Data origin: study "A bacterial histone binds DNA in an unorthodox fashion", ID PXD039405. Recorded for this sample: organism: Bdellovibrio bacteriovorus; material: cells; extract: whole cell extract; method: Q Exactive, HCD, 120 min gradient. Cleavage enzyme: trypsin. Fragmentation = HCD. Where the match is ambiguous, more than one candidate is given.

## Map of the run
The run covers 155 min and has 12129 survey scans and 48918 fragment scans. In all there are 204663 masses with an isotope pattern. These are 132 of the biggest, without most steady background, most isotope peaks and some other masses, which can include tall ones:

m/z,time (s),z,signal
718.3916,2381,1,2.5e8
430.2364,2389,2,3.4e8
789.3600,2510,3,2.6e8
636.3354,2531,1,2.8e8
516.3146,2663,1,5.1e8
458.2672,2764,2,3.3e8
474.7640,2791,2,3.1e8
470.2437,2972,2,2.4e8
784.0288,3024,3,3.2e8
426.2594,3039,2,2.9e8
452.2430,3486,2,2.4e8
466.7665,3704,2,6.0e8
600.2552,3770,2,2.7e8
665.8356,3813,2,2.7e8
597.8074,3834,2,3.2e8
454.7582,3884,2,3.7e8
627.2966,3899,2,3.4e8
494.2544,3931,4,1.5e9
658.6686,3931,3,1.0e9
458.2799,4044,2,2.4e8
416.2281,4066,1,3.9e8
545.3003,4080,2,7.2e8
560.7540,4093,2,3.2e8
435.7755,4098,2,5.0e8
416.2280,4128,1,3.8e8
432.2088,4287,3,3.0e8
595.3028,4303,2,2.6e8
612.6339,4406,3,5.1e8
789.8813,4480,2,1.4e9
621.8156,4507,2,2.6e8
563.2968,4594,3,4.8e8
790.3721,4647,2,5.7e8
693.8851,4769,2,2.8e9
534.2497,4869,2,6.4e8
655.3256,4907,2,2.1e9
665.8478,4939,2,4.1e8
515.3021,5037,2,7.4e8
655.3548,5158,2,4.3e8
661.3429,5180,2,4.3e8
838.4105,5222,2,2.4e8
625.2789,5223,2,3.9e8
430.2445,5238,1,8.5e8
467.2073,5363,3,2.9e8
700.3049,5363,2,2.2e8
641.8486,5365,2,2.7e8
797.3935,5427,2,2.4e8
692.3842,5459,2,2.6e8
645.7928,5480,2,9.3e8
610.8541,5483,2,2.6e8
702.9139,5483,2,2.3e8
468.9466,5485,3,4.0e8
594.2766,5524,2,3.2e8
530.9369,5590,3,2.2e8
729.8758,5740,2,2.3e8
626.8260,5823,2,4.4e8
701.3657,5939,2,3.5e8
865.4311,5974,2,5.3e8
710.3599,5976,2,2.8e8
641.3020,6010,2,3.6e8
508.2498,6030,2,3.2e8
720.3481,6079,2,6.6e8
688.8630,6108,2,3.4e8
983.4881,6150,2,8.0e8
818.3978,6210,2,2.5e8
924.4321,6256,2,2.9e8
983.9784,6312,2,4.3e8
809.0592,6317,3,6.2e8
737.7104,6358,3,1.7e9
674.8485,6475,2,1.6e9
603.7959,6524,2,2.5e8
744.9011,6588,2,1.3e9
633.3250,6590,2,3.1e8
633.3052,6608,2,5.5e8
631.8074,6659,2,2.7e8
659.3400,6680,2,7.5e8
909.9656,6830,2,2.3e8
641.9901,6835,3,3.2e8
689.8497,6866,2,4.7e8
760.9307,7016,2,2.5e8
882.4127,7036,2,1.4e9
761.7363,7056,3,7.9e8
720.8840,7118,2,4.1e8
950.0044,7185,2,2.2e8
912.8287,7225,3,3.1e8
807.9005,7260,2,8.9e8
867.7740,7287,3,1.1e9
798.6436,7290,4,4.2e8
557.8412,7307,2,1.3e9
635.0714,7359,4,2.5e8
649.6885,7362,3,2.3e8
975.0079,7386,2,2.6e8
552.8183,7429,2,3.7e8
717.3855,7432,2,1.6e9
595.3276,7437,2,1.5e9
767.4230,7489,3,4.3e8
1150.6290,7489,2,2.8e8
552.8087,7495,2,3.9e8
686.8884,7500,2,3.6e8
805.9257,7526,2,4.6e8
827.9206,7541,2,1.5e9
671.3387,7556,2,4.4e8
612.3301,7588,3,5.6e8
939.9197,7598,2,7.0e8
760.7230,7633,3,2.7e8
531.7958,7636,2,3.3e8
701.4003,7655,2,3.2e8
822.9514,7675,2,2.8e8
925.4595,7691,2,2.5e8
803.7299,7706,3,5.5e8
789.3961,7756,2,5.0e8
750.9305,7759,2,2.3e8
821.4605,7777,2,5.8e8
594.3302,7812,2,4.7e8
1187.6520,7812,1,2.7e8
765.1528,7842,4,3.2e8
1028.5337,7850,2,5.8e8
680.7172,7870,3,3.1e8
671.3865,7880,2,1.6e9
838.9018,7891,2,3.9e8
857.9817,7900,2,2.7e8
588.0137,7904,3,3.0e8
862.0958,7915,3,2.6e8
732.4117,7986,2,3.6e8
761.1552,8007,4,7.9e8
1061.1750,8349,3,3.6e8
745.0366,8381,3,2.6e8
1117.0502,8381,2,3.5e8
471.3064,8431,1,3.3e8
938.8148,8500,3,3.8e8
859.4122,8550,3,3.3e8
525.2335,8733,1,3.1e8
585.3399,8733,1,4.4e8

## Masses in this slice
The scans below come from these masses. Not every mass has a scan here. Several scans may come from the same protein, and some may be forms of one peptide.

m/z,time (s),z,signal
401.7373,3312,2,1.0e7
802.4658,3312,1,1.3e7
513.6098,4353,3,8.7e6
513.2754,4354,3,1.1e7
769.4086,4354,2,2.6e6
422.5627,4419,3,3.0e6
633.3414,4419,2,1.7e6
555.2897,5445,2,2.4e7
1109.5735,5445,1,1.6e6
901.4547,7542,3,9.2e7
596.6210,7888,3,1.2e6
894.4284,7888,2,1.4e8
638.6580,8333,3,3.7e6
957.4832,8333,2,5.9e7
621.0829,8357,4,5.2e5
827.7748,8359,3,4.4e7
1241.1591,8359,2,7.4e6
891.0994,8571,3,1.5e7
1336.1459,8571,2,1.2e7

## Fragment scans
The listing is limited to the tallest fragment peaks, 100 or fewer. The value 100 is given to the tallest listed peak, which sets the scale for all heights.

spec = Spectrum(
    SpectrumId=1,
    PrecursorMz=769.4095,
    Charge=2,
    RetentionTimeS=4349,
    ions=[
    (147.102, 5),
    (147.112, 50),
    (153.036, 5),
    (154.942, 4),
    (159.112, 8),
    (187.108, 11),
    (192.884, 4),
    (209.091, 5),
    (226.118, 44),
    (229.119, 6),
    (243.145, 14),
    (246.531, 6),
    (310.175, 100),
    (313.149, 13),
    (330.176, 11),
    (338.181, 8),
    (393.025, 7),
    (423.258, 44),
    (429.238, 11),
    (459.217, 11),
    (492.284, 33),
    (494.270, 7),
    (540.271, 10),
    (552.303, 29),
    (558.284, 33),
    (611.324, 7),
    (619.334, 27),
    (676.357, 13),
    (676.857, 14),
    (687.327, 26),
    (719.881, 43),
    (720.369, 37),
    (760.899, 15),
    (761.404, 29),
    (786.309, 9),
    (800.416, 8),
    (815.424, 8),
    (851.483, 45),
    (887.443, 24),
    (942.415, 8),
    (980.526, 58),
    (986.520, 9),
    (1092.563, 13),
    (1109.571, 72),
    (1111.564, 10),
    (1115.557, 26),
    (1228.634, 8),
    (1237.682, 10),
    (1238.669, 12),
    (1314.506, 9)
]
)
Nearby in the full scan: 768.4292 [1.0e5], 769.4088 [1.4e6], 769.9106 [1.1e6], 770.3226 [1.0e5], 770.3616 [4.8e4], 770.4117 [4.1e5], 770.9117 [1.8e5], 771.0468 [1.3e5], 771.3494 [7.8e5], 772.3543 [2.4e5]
Peak identities:
147.11: y(1)
159.11: a(2)
187.11: b(2)
229.12: internal VE
243.15: internal NK
310.18: y(2)
330.18: internal SNK
423.26: y(3)
429.24: b(4)
459.22: internal SNKE
540.27: b(5)-H2O
552.30: y(4)
558.28: b(5)
619.33: y(10)++
676.36: y(11)++
676.86: y(11)++ isotope
687.33: b(6)
719.88: y(12)++
760.90: p-NH3++
851.48: y(7)
887.44: b(8)
980.53: y(8)
986.52: b(9)
1109.57: y(9)
1115.56: b(10)
1228.63: b(11)
Putative peptide: VSNKEESLVEIYK 99%

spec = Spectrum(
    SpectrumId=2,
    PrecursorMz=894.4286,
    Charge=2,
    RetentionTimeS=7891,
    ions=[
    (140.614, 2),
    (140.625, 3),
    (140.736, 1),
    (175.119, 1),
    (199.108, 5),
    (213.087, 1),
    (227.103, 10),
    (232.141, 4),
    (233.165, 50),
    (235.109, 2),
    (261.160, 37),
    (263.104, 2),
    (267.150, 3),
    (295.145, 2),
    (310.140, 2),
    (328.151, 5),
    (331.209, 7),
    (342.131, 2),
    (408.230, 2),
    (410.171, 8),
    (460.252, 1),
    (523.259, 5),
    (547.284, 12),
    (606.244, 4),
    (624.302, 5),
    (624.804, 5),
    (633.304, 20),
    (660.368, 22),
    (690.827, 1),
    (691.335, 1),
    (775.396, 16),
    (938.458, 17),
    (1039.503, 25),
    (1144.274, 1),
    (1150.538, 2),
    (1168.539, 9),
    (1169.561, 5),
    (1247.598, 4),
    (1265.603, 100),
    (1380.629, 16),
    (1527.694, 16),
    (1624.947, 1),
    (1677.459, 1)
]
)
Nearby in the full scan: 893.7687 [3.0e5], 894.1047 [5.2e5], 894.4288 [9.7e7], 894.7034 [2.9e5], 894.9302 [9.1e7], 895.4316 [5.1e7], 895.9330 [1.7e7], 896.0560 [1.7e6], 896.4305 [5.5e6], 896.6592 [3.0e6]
Peak identities:
175.12: y(1)
199.11: internal PE-CO
213.09: internal DP
227.10: internal PE
232.14: y(2)
233.17: a(2)
235.11: internal FD-CO
261.16: b(2)
263.10: internal FD
267.15: internal FF-CO
295.15: internal FF
310.14: internal PET-H2O
328.15: internal PET
331.21: y(3)
342.13: internal DPE
408.23: b(3)
410.17: internal FFD
460.25: y(4)
523.26: b(4)
547.28: y(5)
606.24: internal PETYD
624.30: y(11)-H2O++
624.80: y(11)-H2O++ isotope
633.30: y(11)++
660.37: y(6)
775.40: y(7)
938.46: y(8)
1039.50: y(9)
1150.54: y(10)-H2O
1168.54: y(10)
1247.60: y(11)-H2O
1265.60: y(11)
1380.63: y(12)
1527.69: y(13)
Putative peptide: LFFDPETYDLSEVGR 99%

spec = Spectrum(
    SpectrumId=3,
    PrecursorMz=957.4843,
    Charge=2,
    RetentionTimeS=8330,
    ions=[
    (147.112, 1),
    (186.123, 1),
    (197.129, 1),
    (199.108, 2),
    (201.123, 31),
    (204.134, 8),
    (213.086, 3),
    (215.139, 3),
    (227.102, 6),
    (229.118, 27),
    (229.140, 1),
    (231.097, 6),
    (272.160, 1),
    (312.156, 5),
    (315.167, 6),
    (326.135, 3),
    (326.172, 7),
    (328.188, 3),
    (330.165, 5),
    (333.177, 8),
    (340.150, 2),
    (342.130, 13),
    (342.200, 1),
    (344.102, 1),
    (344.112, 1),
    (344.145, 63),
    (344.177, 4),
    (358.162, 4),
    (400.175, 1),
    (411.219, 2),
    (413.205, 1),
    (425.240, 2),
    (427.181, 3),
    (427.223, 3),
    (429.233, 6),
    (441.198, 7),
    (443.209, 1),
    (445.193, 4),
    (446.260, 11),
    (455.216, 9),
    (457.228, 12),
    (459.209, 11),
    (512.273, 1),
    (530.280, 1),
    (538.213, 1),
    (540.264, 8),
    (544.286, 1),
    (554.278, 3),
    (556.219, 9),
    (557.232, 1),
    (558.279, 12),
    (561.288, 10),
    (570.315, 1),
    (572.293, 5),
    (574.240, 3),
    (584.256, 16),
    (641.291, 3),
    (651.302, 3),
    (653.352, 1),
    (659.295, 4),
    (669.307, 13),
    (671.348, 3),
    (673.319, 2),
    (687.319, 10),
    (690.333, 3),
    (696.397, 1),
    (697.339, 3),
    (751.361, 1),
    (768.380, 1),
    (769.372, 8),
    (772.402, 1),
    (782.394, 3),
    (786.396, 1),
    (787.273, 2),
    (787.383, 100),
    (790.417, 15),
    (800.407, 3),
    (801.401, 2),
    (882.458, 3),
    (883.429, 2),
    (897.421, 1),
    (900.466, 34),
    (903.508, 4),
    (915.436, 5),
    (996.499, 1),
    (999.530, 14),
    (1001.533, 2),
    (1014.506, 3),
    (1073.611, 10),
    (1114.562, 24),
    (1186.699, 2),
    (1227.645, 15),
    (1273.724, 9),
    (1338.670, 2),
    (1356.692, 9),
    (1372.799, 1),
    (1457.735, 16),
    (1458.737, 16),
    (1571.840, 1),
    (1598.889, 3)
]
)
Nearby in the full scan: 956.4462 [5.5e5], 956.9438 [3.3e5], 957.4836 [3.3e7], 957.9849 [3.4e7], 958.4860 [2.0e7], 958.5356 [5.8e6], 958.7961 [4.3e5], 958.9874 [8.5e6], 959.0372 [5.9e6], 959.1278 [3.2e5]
Peak identities:
147.11: y(1)
186.12: y(2)-H2O
197.13: internal IT-H2O
199.11: internal PE-CO
201.12: a(2)
204.13: y(2)
213.09: internal TE-H2O
215.14: internal IT
227.10: internal PE
229.12: b(2)
231.10: internal TE
312.16: internal DIT-H2O
315.17: y(3)-H2O
326.14: b(3)-H2O
328.19: internal LDV
330.17: internal DIT
333.18: y(3)
340.15: internal ELD-H2O
342.13: internal PED
342.20: internal LDI
344.15: b(3)
358.16: internal ELD
425.24: internal DVLP
429.23: y(4)-NH3
446.26: y(4)
455.22: internal LPED
457.23: b(4)
459.21: internal DITE
530.28: a(5)
540.26: b(5)-H2O
558.28: b(5)
561.29: y(5)
584.26: internal PEDLE
669.31: b(6)-H2O
687.32: b(6)
690.33: y(6)
769.37: y(7)-H2O
782.39: b(7)-H2O
787.38: y(7)
800.41: b(7)
882.46: y(8)-H2O
897.42: b(8)-H2O
900.47: y(8)
915.44: b(8)
999.53: y(9)
1014.51: b(9)
1114.56: y(10)
1227.65: y(11)
1338.67: y(12)-H2O
1356.69: y(12)
1457.74: y(13)
1458.74: y(13) isotope
Putative peptide: DLDITELDVLPEDLEGK 99%

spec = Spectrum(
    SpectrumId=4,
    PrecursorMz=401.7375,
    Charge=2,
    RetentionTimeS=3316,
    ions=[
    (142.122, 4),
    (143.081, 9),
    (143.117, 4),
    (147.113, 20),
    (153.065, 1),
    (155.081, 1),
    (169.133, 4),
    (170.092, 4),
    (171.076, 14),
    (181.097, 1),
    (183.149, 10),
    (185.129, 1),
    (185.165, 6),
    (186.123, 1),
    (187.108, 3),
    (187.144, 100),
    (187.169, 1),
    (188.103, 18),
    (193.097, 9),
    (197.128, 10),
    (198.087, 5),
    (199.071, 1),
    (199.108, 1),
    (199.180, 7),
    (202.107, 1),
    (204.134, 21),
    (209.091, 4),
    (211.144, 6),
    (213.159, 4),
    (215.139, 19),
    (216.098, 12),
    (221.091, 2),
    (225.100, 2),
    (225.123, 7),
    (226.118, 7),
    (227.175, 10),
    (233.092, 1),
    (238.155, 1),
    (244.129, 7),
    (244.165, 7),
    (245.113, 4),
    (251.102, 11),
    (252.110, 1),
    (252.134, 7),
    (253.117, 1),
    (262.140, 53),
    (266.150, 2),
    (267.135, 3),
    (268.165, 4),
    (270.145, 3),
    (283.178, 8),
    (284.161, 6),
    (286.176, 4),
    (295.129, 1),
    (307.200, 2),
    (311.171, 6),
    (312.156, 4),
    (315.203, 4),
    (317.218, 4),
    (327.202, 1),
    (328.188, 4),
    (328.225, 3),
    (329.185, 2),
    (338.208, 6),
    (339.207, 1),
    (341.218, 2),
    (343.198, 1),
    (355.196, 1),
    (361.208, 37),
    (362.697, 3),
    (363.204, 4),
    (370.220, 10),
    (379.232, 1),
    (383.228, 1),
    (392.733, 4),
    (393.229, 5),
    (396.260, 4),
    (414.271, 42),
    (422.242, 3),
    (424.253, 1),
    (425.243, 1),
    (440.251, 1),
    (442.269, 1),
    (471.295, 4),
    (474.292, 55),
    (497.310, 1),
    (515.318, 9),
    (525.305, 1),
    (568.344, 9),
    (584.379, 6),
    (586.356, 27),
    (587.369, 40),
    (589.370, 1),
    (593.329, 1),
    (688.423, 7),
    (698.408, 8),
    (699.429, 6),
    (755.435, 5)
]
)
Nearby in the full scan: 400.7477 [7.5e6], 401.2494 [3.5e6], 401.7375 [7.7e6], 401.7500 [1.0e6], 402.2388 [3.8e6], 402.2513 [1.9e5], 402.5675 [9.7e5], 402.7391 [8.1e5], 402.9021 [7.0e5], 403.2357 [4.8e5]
Peak identities:
147.11: y(1)
188.10: a(2)
198.09: b(2)-H2O
199.07: b(2)-NH3
216.10: b(2)
244.13: y(2)-H2O
245.11: y(2)-NH3
262.14: y(2)
311.17: b(3)-H2O
312.16: b(3)-NH3
328.19: internal LVD
328.23: internal TLL
329.19: b(3)
343.20: y(3)-H2O
361.21: y(3)
392.73: p-H2O++
424.25: b(4)-H2O
425.24: b(4)-NH3
442.27: b(4)
474.29: y(4)
688.42: y(6)
Putative peptide: NTLLVDK 99%
Further peaks fit a co-eluting peptide: TLATPIGK (2+), giving y(2) 204.13, b(2) 215.14, b(3) 286.18, y(3) 317.22, y(4) 414.27, y(5) 515.32, y(6) 586.36

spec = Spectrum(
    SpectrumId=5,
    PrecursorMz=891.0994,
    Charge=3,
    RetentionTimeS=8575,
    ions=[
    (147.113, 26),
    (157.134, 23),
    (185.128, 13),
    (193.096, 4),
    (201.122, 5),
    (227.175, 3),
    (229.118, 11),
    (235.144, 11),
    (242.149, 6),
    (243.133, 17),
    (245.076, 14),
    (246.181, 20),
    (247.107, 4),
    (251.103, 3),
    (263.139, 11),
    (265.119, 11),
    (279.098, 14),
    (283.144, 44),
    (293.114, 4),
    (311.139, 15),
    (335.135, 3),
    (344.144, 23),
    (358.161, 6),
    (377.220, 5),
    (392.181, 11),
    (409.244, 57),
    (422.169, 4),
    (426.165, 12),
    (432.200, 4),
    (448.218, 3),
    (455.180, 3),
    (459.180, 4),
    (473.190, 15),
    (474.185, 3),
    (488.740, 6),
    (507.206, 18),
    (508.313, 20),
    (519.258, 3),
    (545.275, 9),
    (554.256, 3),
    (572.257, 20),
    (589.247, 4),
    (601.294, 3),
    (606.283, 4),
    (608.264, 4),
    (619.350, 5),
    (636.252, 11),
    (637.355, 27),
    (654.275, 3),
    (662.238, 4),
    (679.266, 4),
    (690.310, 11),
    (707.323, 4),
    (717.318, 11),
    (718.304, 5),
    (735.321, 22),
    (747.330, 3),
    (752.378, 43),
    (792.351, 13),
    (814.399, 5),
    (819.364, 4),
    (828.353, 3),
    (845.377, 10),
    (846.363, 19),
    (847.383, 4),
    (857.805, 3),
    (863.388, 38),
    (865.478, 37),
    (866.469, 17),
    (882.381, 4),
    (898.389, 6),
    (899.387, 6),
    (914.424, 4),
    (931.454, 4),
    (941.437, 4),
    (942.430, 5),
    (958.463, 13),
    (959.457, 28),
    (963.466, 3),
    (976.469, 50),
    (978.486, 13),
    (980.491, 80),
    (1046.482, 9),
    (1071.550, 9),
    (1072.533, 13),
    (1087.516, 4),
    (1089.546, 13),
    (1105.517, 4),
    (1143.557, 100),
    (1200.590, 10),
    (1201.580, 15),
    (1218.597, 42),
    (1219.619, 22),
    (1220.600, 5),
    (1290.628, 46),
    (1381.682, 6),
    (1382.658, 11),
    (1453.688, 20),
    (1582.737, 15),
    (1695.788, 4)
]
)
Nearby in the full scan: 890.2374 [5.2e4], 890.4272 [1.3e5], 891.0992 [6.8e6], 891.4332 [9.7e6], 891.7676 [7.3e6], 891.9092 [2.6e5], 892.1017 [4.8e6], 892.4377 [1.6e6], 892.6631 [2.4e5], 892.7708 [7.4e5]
Peak identities:
147.11: y(1)
157.13: a(2)
185.13: b(2)
201.12: internal DL-CO
227.18: internal LL
229.12: internal DL
235.14: internal VY-CO
242.15: b(3)
243.13: internal LE
245.08: internal DE
246.18: y(2)
251.10: internal YD-CO
263.14: internal VY
265.12: internal EY-CO
279.10: internal YD
283.14: internal YF-CO
293.11: internal EY
311.14: internal YF
335.14: internal GYN
344.14: internal DLD
358.16: internal LDE
392.18: internal YDL
409.24: y(3)
422.17: internal GYNS
426.17: internal FYD
448.22: internal LGYN
459.18: internal NSEQ
473.19: internal DLDE
507.21: internal YDLD
508.31: y(4)
519.26: b(5)
606.28: b(6)
619.35: y(5)-H2O
637.36: y(5)
717.32: b(7)-H2O
718.30: b(7)-NH3
735.32: b(7)
752.38: y(6)
845.38: b(8)-H2O
846.36: b(8)-NH3
863.39: b(8)
958.46: b(9)-H2O
959.46: b(9)-NH3
963.47: y(8)-NH3
976.47: b(9)
980.49: y(8)
1071.55: b(10)-H2O
1072.53: b(10)-NH3
1089.55: b(10)
1143.56: y(9)
1200.59: b(11)-H2O
1201.58: b(11)-NH3
1218.60: b(11)
1290.63: y(10)
1453.69: y(11)
1582.74: y(12)
Putative peptide: ALGYNSEQLLEYFYDLDEVYVK 99%

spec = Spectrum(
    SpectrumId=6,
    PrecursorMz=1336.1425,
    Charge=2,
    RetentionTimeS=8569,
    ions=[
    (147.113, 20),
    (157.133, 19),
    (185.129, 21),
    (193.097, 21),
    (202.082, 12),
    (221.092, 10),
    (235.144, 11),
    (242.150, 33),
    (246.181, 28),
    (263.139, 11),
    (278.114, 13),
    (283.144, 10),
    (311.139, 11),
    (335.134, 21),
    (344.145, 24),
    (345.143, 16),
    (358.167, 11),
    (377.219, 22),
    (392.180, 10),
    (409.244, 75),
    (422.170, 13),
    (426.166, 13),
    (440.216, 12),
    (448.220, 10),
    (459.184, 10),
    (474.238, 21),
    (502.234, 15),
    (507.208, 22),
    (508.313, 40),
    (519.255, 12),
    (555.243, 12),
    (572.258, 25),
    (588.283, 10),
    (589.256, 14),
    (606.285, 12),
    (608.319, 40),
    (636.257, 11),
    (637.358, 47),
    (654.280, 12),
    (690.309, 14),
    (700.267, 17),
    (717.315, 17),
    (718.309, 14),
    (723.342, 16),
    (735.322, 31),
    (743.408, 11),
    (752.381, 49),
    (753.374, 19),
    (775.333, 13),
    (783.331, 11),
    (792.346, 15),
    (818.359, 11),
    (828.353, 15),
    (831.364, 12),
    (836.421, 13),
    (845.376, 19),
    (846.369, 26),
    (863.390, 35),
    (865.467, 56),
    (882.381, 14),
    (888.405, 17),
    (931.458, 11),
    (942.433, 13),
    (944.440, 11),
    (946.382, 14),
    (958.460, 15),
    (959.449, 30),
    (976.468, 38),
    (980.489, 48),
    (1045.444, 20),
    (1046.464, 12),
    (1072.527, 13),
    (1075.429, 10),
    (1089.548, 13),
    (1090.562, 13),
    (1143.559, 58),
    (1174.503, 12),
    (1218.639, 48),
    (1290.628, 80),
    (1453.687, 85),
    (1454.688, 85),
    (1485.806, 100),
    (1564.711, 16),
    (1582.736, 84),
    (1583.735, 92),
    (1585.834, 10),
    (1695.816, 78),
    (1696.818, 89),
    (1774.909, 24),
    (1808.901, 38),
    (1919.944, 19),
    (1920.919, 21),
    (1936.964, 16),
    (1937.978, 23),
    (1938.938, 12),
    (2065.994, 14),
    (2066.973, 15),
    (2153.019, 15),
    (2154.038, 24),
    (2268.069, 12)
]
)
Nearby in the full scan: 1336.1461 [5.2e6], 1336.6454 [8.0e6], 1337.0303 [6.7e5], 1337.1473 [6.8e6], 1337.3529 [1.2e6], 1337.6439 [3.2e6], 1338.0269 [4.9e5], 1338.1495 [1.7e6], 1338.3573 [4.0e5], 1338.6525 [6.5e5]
Same neutral mass as scan 5, in a different charge state and at about the same time. The peaks in common include scan 5's y(4), y(5), y(6), y(8), y(9), y(10), y(11) and y(12).
Peak identities:
147.11: y(1)
157.13: a(2)
185.13: b(2)
193.10: internal GY-CO
202.08: internal NS
221.09: internal GY
235.14: internal VY-CO
242.15: b(3)
246.18: y(2)
263.14: internal VY
278.11: internal YN
283.14: internal YF-CO
311.14: internal YF
335.13: internal GYN
344.15: internal DLD
345.14: internal SEQ
392.18: internal YDL
409.24: y(3)
422.17: internal GYNS
426.17: internal FYD
448.22: internal LGYN
459.18: internal NSEQ
502.23: b(5)-NH3
507.21: internal YDLD
508.31: y(4)
519.26: b(5)
588.28: b(6)-H2O
589.26: b(6)-NH3
606.29: b(6)
637.36: y(5)
717.32: b(7)-H2O
718.31: b(7)-NH3
735.32: b(7)
752.38: y(6)
845.38: b(8)-H2O
846.37: b(8)-NH3
863.39: b(8)
865.47: y(7)
958.46: b(9)-H2O
959.45: b(9)-NH3
976.47: b(9)
980.49: y(8)
1072.53: b(10)-NH3
1089.55: b(10)
1143.56: y(9)
1290.63: y(10)
1453.69: y(11)
1454.69: y(11) isotope
1564.71: y(12)-H2O
1582.74: y(12)
1583.74: y(12) isotope
1695.82: y(13)
1696.82: y(13) isotope
1808.90: y(14)
1936.96: y(15)
1937.98: y(15) isotope
2065.99: y(16)
2153.02: y(17)
2154.04: y(17) isotope
Putative peptide: ALGYNSEQLLEYFYDLDEVYVK 99%

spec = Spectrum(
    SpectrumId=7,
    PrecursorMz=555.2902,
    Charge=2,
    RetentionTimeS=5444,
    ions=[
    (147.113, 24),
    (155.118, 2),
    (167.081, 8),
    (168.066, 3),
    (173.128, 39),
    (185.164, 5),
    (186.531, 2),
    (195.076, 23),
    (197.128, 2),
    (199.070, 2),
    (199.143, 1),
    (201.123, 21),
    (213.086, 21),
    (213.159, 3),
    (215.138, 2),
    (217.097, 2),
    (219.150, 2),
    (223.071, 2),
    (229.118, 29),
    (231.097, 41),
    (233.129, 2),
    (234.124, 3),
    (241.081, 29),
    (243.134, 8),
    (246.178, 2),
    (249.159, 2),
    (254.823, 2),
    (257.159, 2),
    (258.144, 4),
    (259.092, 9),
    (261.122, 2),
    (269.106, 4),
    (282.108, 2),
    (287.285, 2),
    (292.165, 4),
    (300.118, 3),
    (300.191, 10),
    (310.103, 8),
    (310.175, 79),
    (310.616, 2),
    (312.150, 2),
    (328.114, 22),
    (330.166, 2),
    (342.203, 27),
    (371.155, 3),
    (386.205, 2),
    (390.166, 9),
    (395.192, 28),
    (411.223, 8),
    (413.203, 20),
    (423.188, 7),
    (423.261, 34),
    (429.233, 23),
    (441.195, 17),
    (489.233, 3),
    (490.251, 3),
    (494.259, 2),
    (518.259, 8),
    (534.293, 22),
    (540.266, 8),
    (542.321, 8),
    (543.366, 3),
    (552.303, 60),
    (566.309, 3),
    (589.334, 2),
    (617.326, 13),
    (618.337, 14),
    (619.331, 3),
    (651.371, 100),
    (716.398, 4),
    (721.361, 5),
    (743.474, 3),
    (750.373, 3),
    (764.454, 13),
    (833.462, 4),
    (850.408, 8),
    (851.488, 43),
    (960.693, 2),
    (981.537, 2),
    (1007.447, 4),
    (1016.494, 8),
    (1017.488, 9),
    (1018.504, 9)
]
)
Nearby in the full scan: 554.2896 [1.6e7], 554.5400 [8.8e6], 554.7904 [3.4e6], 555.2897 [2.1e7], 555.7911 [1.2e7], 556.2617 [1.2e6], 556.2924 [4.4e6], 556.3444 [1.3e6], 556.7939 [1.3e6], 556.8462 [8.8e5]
Compared with scan 1, the neutral mass is about 428.24 Da lighter. Shared peaks include scan 1's y(1), y(2), y(3), y(4) and y(7). Moved by the same mass: that scan's b(6) to 259.09 (b(2) here).
Peak identities:
147.11: y(1)
173.13: internal SL-CO
185.16: internal LV-CO
201.12: internal SL
213.16: internal LV
215.14: internal EI-CO
229.12: internal VE
231.10: a(2)
241.08: b(2)-H2O
243.13: internal EI
259.09: b(2)
292.17: y(2)-H2O
300.19: internal SLV
310.18: y(2)
328.11: b(3)-H2O
330.17: internal ESL
342.20: internal LVE
423.26: y(3)
429.23: internal ESLV
441.20: b(4)-H2O
534.29: y(4)-H2O
540.27: b(5)-H2O
552.30: y(4)
651.37: y(5)
764.45: y(6)
851.49: y(7)
Putative peptide: EESLVEIYK 99%
Further peaks fit a co-eluting peptide: KPYEVVVLMHPDASLEEQK (4+), giving b(4) 518.26, b(5) 617.33, b(6) 716.40, y(9) 1016.49

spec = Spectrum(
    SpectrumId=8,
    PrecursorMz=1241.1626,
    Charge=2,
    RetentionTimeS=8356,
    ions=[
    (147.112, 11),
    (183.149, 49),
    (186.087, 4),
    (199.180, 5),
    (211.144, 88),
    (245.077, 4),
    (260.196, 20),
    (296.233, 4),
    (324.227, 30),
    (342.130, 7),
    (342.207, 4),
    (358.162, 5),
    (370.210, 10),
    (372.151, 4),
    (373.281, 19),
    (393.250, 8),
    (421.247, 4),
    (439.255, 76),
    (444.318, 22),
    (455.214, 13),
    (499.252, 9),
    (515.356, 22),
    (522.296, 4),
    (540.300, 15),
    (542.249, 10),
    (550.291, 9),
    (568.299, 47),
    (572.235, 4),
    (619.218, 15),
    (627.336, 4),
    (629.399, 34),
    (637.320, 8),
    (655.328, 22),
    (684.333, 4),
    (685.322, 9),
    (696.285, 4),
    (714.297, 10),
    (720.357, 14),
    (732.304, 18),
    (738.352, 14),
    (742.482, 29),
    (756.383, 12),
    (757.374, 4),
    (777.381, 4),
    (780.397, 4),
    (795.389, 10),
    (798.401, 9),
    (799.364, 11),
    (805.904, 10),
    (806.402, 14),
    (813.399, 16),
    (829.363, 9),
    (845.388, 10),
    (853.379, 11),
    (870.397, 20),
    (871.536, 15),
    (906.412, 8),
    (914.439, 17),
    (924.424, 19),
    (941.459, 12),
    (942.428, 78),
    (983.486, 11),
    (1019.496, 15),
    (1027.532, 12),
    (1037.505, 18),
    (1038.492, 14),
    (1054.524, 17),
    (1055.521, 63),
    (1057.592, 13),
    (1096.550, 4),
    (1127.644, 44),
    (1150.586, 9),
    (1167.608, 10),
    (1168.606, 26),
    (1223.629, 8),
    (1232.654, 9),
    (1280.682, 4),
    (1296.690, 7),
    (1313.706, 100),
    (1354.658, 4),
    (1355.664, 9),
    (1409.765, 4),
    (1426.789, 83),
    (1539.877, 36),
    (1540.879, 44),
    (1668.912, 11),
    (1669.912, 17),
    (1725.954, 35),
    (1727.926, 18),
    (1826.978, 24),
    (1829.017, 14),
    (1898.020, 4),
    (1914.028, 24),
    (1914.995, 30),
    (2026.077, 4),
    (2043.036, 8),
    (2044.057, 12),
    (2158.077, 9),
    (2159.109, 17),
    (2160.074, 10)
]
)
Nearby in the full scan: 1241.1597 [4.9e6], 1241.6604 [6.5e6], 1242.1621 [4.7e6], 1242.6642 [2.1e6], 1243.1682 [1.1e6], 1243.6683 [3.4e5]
Peak identities:
147.11: y(1)
183.15: a(2)
186.09: internal AN
211.14: b(2)
245.08: internal DE
260.20: y(2)
296.23: a(3)
324.23: b(3)
358.16: internal IDE
370.21: internal LNAA
372.15: internal ADAN
373.28: y(3)
421.25: b(4)-H2O
439.26: b(4)
444.32: y(4)
515.36: y(5)
540.30: a(5)
550.29: b(5)-H2O
568.30: b(5)
627.34: a(6)
629.40: y(6)
637.32: b(6)-H2O
655.33: b(6)
742.48: y(7)
756.38: b(7)
795.39: b(8)-H2O
813.40: b(8)
871.54: y(8)
924.42: b(9)-H2O
942.43: b(9)
1027.53: a(10)
1037.51: b(10)-H2O
1055.52: b(10)
1127.64: y(11)
1150.59: b(11)-H2O
1168.61: b(11)
1232.65: p-NH3++
1296.69: y(13)-NH3
1313.71: y(13)
1354.66: b(13)
1409.77: y(14)-NH3
1426.79: y(14)
1539.88: y(15)
1540.88: y(15) isotope
1668.91: y(16)
1669.91: y(16) isotope
1725.95: y(17)
1826.98: y(18)
1914.03: y(19)
2043.04: y(20)
2158.08: y(21)
Putative peptide: PLIDESTGEIIADANAELNAAIIK 99%

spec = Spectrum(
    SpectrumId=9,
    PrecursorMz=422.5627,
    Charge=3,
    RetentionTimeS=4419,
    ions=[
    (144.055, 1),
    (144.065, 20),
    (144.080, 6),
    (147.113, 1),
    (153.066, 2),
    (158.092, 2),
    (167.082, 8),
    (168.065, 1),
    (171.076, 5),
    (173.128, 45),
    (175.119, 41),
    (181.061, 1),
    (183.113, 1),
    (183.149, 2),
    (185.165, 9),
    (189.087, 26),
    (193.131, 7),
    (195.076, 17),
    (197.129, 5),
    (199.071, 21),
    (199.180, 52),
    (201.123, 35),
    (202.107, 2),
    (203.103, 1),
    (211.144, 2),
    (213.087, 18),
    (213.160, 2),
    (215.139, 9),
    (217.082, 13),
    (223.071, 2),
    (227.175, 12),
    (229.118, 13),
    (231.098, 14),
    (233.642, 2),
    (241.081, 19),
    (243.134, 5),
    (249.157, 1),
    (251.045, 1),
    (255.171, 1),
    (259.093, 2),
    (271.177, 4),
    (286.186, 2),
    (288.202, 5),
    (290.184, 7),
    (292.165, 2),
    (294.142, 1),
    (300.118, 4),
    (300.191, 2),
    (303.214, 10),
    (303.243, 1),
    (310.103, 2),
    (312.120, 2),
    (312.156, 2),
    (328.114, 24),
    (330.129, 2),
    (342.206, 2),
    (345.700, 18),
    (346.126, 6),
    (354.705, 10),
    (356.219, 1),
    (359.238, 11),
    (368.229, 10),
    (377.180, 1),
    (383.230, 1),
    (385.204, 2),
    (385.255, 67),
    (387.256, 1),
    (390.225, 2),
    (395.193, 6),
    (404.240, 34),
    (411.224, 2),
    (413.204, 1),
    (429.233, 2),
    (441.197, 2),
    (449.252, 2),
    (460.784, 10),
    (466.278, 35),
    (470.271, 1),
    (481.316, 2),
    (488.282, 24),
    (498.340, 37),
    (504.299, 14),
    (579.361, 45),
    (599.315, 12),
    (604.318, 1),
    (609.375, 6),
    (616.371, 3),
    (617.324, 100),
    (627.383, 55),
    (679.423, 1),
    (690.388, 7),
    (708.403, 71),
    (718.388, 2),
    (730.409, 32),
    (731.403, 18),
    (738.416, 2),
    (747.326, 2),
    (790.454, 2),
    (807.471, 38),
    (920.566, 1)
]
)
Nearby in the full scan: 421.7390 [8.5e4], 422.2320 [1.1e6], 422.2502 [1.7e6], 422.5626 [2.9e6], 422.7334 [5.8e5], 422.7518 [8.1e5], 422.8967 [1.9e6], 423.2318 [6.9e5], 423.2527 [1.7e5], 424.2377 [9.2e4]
Compared with scan 7, the neutral mass is about 156.10 Da heavier. The peaks in common include scan 7's b(2). Shifted by that mass: scan 7's y(1) to 303.21 (y(2) here), y(2) to 466.28 (y(3) here), y(3) to 579.36 (y(4) here), y(4) to 708.40 (y(5) here), y(5) to 807.47 (y(6) here).
Peak identities:
158.09: y(1)-NH3
175.12: y(1)
231.10: a(2)
233.64: y(3)++
241.08: b(2)-H2O
259.09: b(2)
286.19: y(2)-NH3
290.18: y(4)++
300.19: internal SLV
303.21: y(2)
328.11: b(3)-H2O
345.70: y(5)-H2O++
346.13: b(3)
354.71: y(5)++
404.24: y(6)++
429.23: internal ESLV
441.20: b(4)-H2O
449.25: y(3)-NH3
460.78: y(7)++
466.28: y(3)
504.30: y(8)++
579.36: y(4)
690.39: y(5)-H2O
708.40: y(5)
790.45: y(6)-NH3
807.47: y(6)
920.57: y(7)
Putative peptide: EESLVEIYKR 99%
Further peaks fit a co-eluting peptide: LLEEALR (2+), giving b(2) 227.18, y(2) 288.20, b(3) 356.22, y(3) 359.24, y(4) 488.28, y(5) 617.32, y(6) 730.41

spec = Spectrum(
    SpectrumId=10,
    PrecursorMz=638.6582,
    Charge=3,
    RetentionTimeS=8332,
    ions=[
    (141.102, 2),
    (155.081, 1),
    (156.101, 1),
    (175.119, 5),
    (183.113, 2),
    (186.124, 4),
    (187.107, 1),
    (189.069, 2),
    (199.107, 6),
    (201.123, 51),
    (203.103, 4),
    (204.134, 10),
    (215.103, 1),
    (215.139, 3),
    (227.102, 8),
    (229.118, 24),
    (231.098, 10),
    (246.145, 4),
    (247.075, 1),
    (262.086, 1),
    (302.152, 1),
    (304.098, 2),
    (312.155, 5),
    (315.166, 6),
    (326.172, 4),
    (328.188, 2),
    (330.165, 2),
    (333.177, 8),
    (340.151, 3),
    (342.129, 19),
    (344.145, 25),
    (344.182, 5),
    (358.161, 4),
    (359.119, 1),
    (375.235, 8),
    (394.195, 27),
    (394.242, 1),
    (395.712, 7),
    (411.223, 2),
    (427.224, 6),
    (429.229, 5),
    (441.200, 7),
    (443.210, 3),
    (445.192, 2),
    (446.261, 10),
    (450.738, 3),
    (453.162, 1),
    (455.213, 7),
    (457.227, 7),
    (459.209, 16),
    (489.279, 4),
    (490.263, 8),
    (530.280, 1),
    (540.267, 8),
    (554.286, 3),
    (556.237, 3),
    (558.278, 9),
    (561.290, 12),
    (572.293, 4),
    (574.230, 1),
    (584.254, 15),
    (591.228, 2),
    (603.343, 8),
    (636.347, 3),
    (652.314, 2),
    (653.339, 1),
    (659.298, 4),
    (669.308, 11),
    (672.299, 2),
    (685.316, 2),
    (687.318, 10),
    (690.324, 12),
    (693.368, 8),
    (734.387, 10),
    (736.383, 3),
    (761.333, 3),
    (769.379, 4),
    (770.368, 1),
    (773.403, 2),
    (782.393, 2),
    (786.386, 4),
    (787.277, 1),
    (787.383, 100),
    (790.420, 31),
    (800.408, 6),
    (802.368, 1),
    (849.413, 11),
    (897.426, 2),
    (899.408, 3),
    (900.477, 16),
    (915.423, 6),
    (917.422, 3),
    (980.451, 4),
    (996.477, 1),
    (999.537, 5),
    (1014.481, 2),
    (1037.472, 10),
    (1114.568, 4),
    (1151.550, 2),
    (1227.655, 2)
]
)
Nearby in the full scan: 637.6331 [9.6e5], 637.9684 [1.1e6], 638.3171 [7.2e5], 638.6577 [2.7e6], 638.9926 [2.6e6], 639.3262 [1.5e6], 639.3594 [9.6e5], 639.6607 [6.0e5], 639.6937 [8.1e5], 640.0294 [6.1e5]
The same neutral mass as scan 3, in a different charge state and at about the same time. Recurring here: scan 3's y(4), y(5), y(6), y(7), y(8), y(9), y(10) and y(11).
Peak identities:
186.12: y(2)-H2O
187.11: y(2)-NH3
199.11: internal PE-CO
201.12: a(2)
203.10: internal TE-CO
204.13: y(2)
215.10: internal DV
215.14: internal IT
227.10: internal PE
229.12: b(2)
231.10: internal TE
312.16: internal DIT-H2O
315.17: y(3)-H2O
326.17: internal ITE-H2O
328.19: internal LDV
330.17: internal DIT
333.18: y(3)
340.15: internal ELD-H2O
342.13: internal PED
344.15: b(3)
344.18: internal ITE
358.16: internal ELD
394.20: y(7)++
429.23: y(4)-NH3
446.26: y(4)
450.74: y(8)++
455.21: internal LPED
457.23: b(4)
459.21: internal DITE
530.28: a(5)
540.27: b(5)-H2O
558.28: b(5)
561.29: y(5)
584.25: internal PEDLE
669.31: b(6)-H2O
687.32: b(6)
690.32: y(6)
769.38: y(7)-H2O
770.37: y(7)-NH3
782.39: b(7)-H2O
787.38: y(7)
800.41: b(7)
897.43: b(8)-H2O
900.48: y(8)
915.42: b(8)
996.48: b(9)-H2O
999.54: y(9)
1114.57: y(10)
1227.66: y(11)
Putative peptide: DLDITELDVLPEDLEGK 99%
Further peaks fit a co-eluting peptide: FGLPEVSLGLIPGFGGTVR (3+), giving y(1) 175.12, y(3) 375.24, y(5) 489.28, y(6) 636.35, y(7) 693.37, y(8) 790.42

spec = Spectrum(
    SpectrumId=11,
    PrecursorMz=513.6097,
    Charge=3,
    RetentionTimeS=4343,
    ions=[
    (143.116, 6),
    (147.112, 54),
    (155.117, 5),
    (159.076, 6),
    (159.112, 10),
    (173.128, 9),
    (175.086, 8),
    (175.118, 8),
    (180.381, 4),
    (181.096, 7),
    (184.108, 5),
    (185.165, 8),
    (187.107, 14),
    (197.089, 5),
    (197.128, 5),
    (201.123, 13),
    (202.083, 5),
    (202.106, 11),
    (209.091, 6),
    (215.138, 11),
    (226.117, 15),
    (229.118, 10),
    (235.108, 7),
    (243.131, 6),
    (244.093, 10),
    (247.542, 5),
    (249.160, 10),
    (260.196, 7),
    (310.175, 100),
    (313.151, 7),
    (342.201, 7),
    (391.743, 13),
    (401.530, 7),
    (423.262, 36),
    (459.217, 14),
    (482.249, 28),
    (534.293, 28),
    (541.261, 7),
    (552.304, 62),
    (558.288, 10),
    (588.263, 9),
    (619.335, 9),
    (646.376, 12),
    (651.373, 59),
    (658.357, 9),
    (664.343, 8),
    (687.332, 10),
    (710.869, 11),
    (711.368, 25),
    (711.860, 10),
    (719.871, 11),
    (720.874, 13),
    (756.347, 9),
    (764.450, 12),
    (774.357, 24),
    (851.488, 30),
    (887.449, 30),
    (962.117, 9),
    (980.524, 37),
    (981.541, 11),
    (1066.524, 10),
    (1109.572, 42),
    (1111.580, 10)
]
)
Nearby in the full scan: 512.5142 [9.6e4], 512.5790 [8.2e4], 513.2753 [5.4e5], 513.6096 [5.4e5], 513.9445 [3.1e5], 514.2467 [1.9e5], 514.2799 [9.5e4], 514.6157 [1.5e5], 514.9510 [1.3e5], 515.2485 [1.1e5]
Peak identities:
147.11: y(1)
159.11: a(2)
173.13: internal SL-CO
187.11: b(2)
201.12: internal SL
202.08: internal SN
215.14: internal EI-CO
229.12: internal VE
243.13: internal EI
310.18: y(2)
342.20: internal LVE
423.26: y(3)
459.22: internal SNKE
482.25: y(8)-NH3++
534.29: y(4)-H2O
541.26: b(5)-NH3
552.30: y(4)
558.29: b(5)
619.34: y(10)++
651.37: y(5)
687.33: b(6)
710.87: y(12)-H2O++
711.37: y(12)-NH3++
719.87: y(12)++
756.35: b(7)-H2O
764.45: y(6)
774.36: b(7)
851.49: y(7)
887.45: b(8)
980.52: y(8)
1109.57: y(9)
Putative peptide: VSNKEESLVEIYK as its M+1 isotope 99%

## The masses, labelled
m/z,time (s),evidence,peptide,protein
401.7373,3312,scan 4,NTLLVDK,rpoB
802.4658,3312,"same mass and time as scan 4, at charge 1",NTLLVDK,rpoB
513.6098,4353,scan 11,VSNKEESLVEIYK as its M+1 isotope,rpoB
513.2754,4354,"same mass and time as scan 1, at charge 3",VSNKEESLVEIYK,rpoB
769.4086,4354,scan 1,VSNKEESLVEIYK,rpoB
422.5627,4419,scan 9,EESLVEIYKR,rpoB
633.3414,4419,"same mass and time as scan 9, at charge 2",EESLVEIYKR,rpoB
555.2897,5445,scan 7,EESLVEIYK,rpoB
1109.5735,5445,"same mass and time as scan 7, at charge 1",EESLVEIYK,rpoB
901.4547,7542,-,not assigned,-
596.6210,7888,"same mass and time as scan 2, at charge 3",LFFDPETYDLSEVGR,rpoB
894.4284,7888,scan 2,LFFDPETYDLSEVGR,rpoB
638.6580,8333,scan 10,DLDITELDVLPEDLEGK,rpoB
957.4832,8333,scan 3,DLDITELDVLPEDLEGK,rpoB
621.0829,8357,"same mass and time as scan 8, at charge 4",PLIDESTGEIIADANAELNAAIIK,rpoB
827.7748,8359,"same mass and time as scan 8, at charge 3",PLIDESTGEIIADANAELNAAIIK,rpoB
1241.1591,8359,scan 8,PLIDESTGEIIADANAELNAAIIK,rpoB
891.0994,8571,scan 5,ALGYNSEQLLEYFYDLDEVYVK,rpoB
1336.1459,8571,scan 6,ALGYNSEQLLEYFYDLDEVYVK,rpoB

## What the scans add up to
- Scans 1, 2, 3, 4, 5, 6, 7, 8, 9, 10 and 11: 8 peptides of DNA-directed RNA polymerase subunit beta (rpoB, Q6MJ09). These scans cover residues 230-251, 299-315, 320-343, 369-389 and 408-422 of its 1412 residues.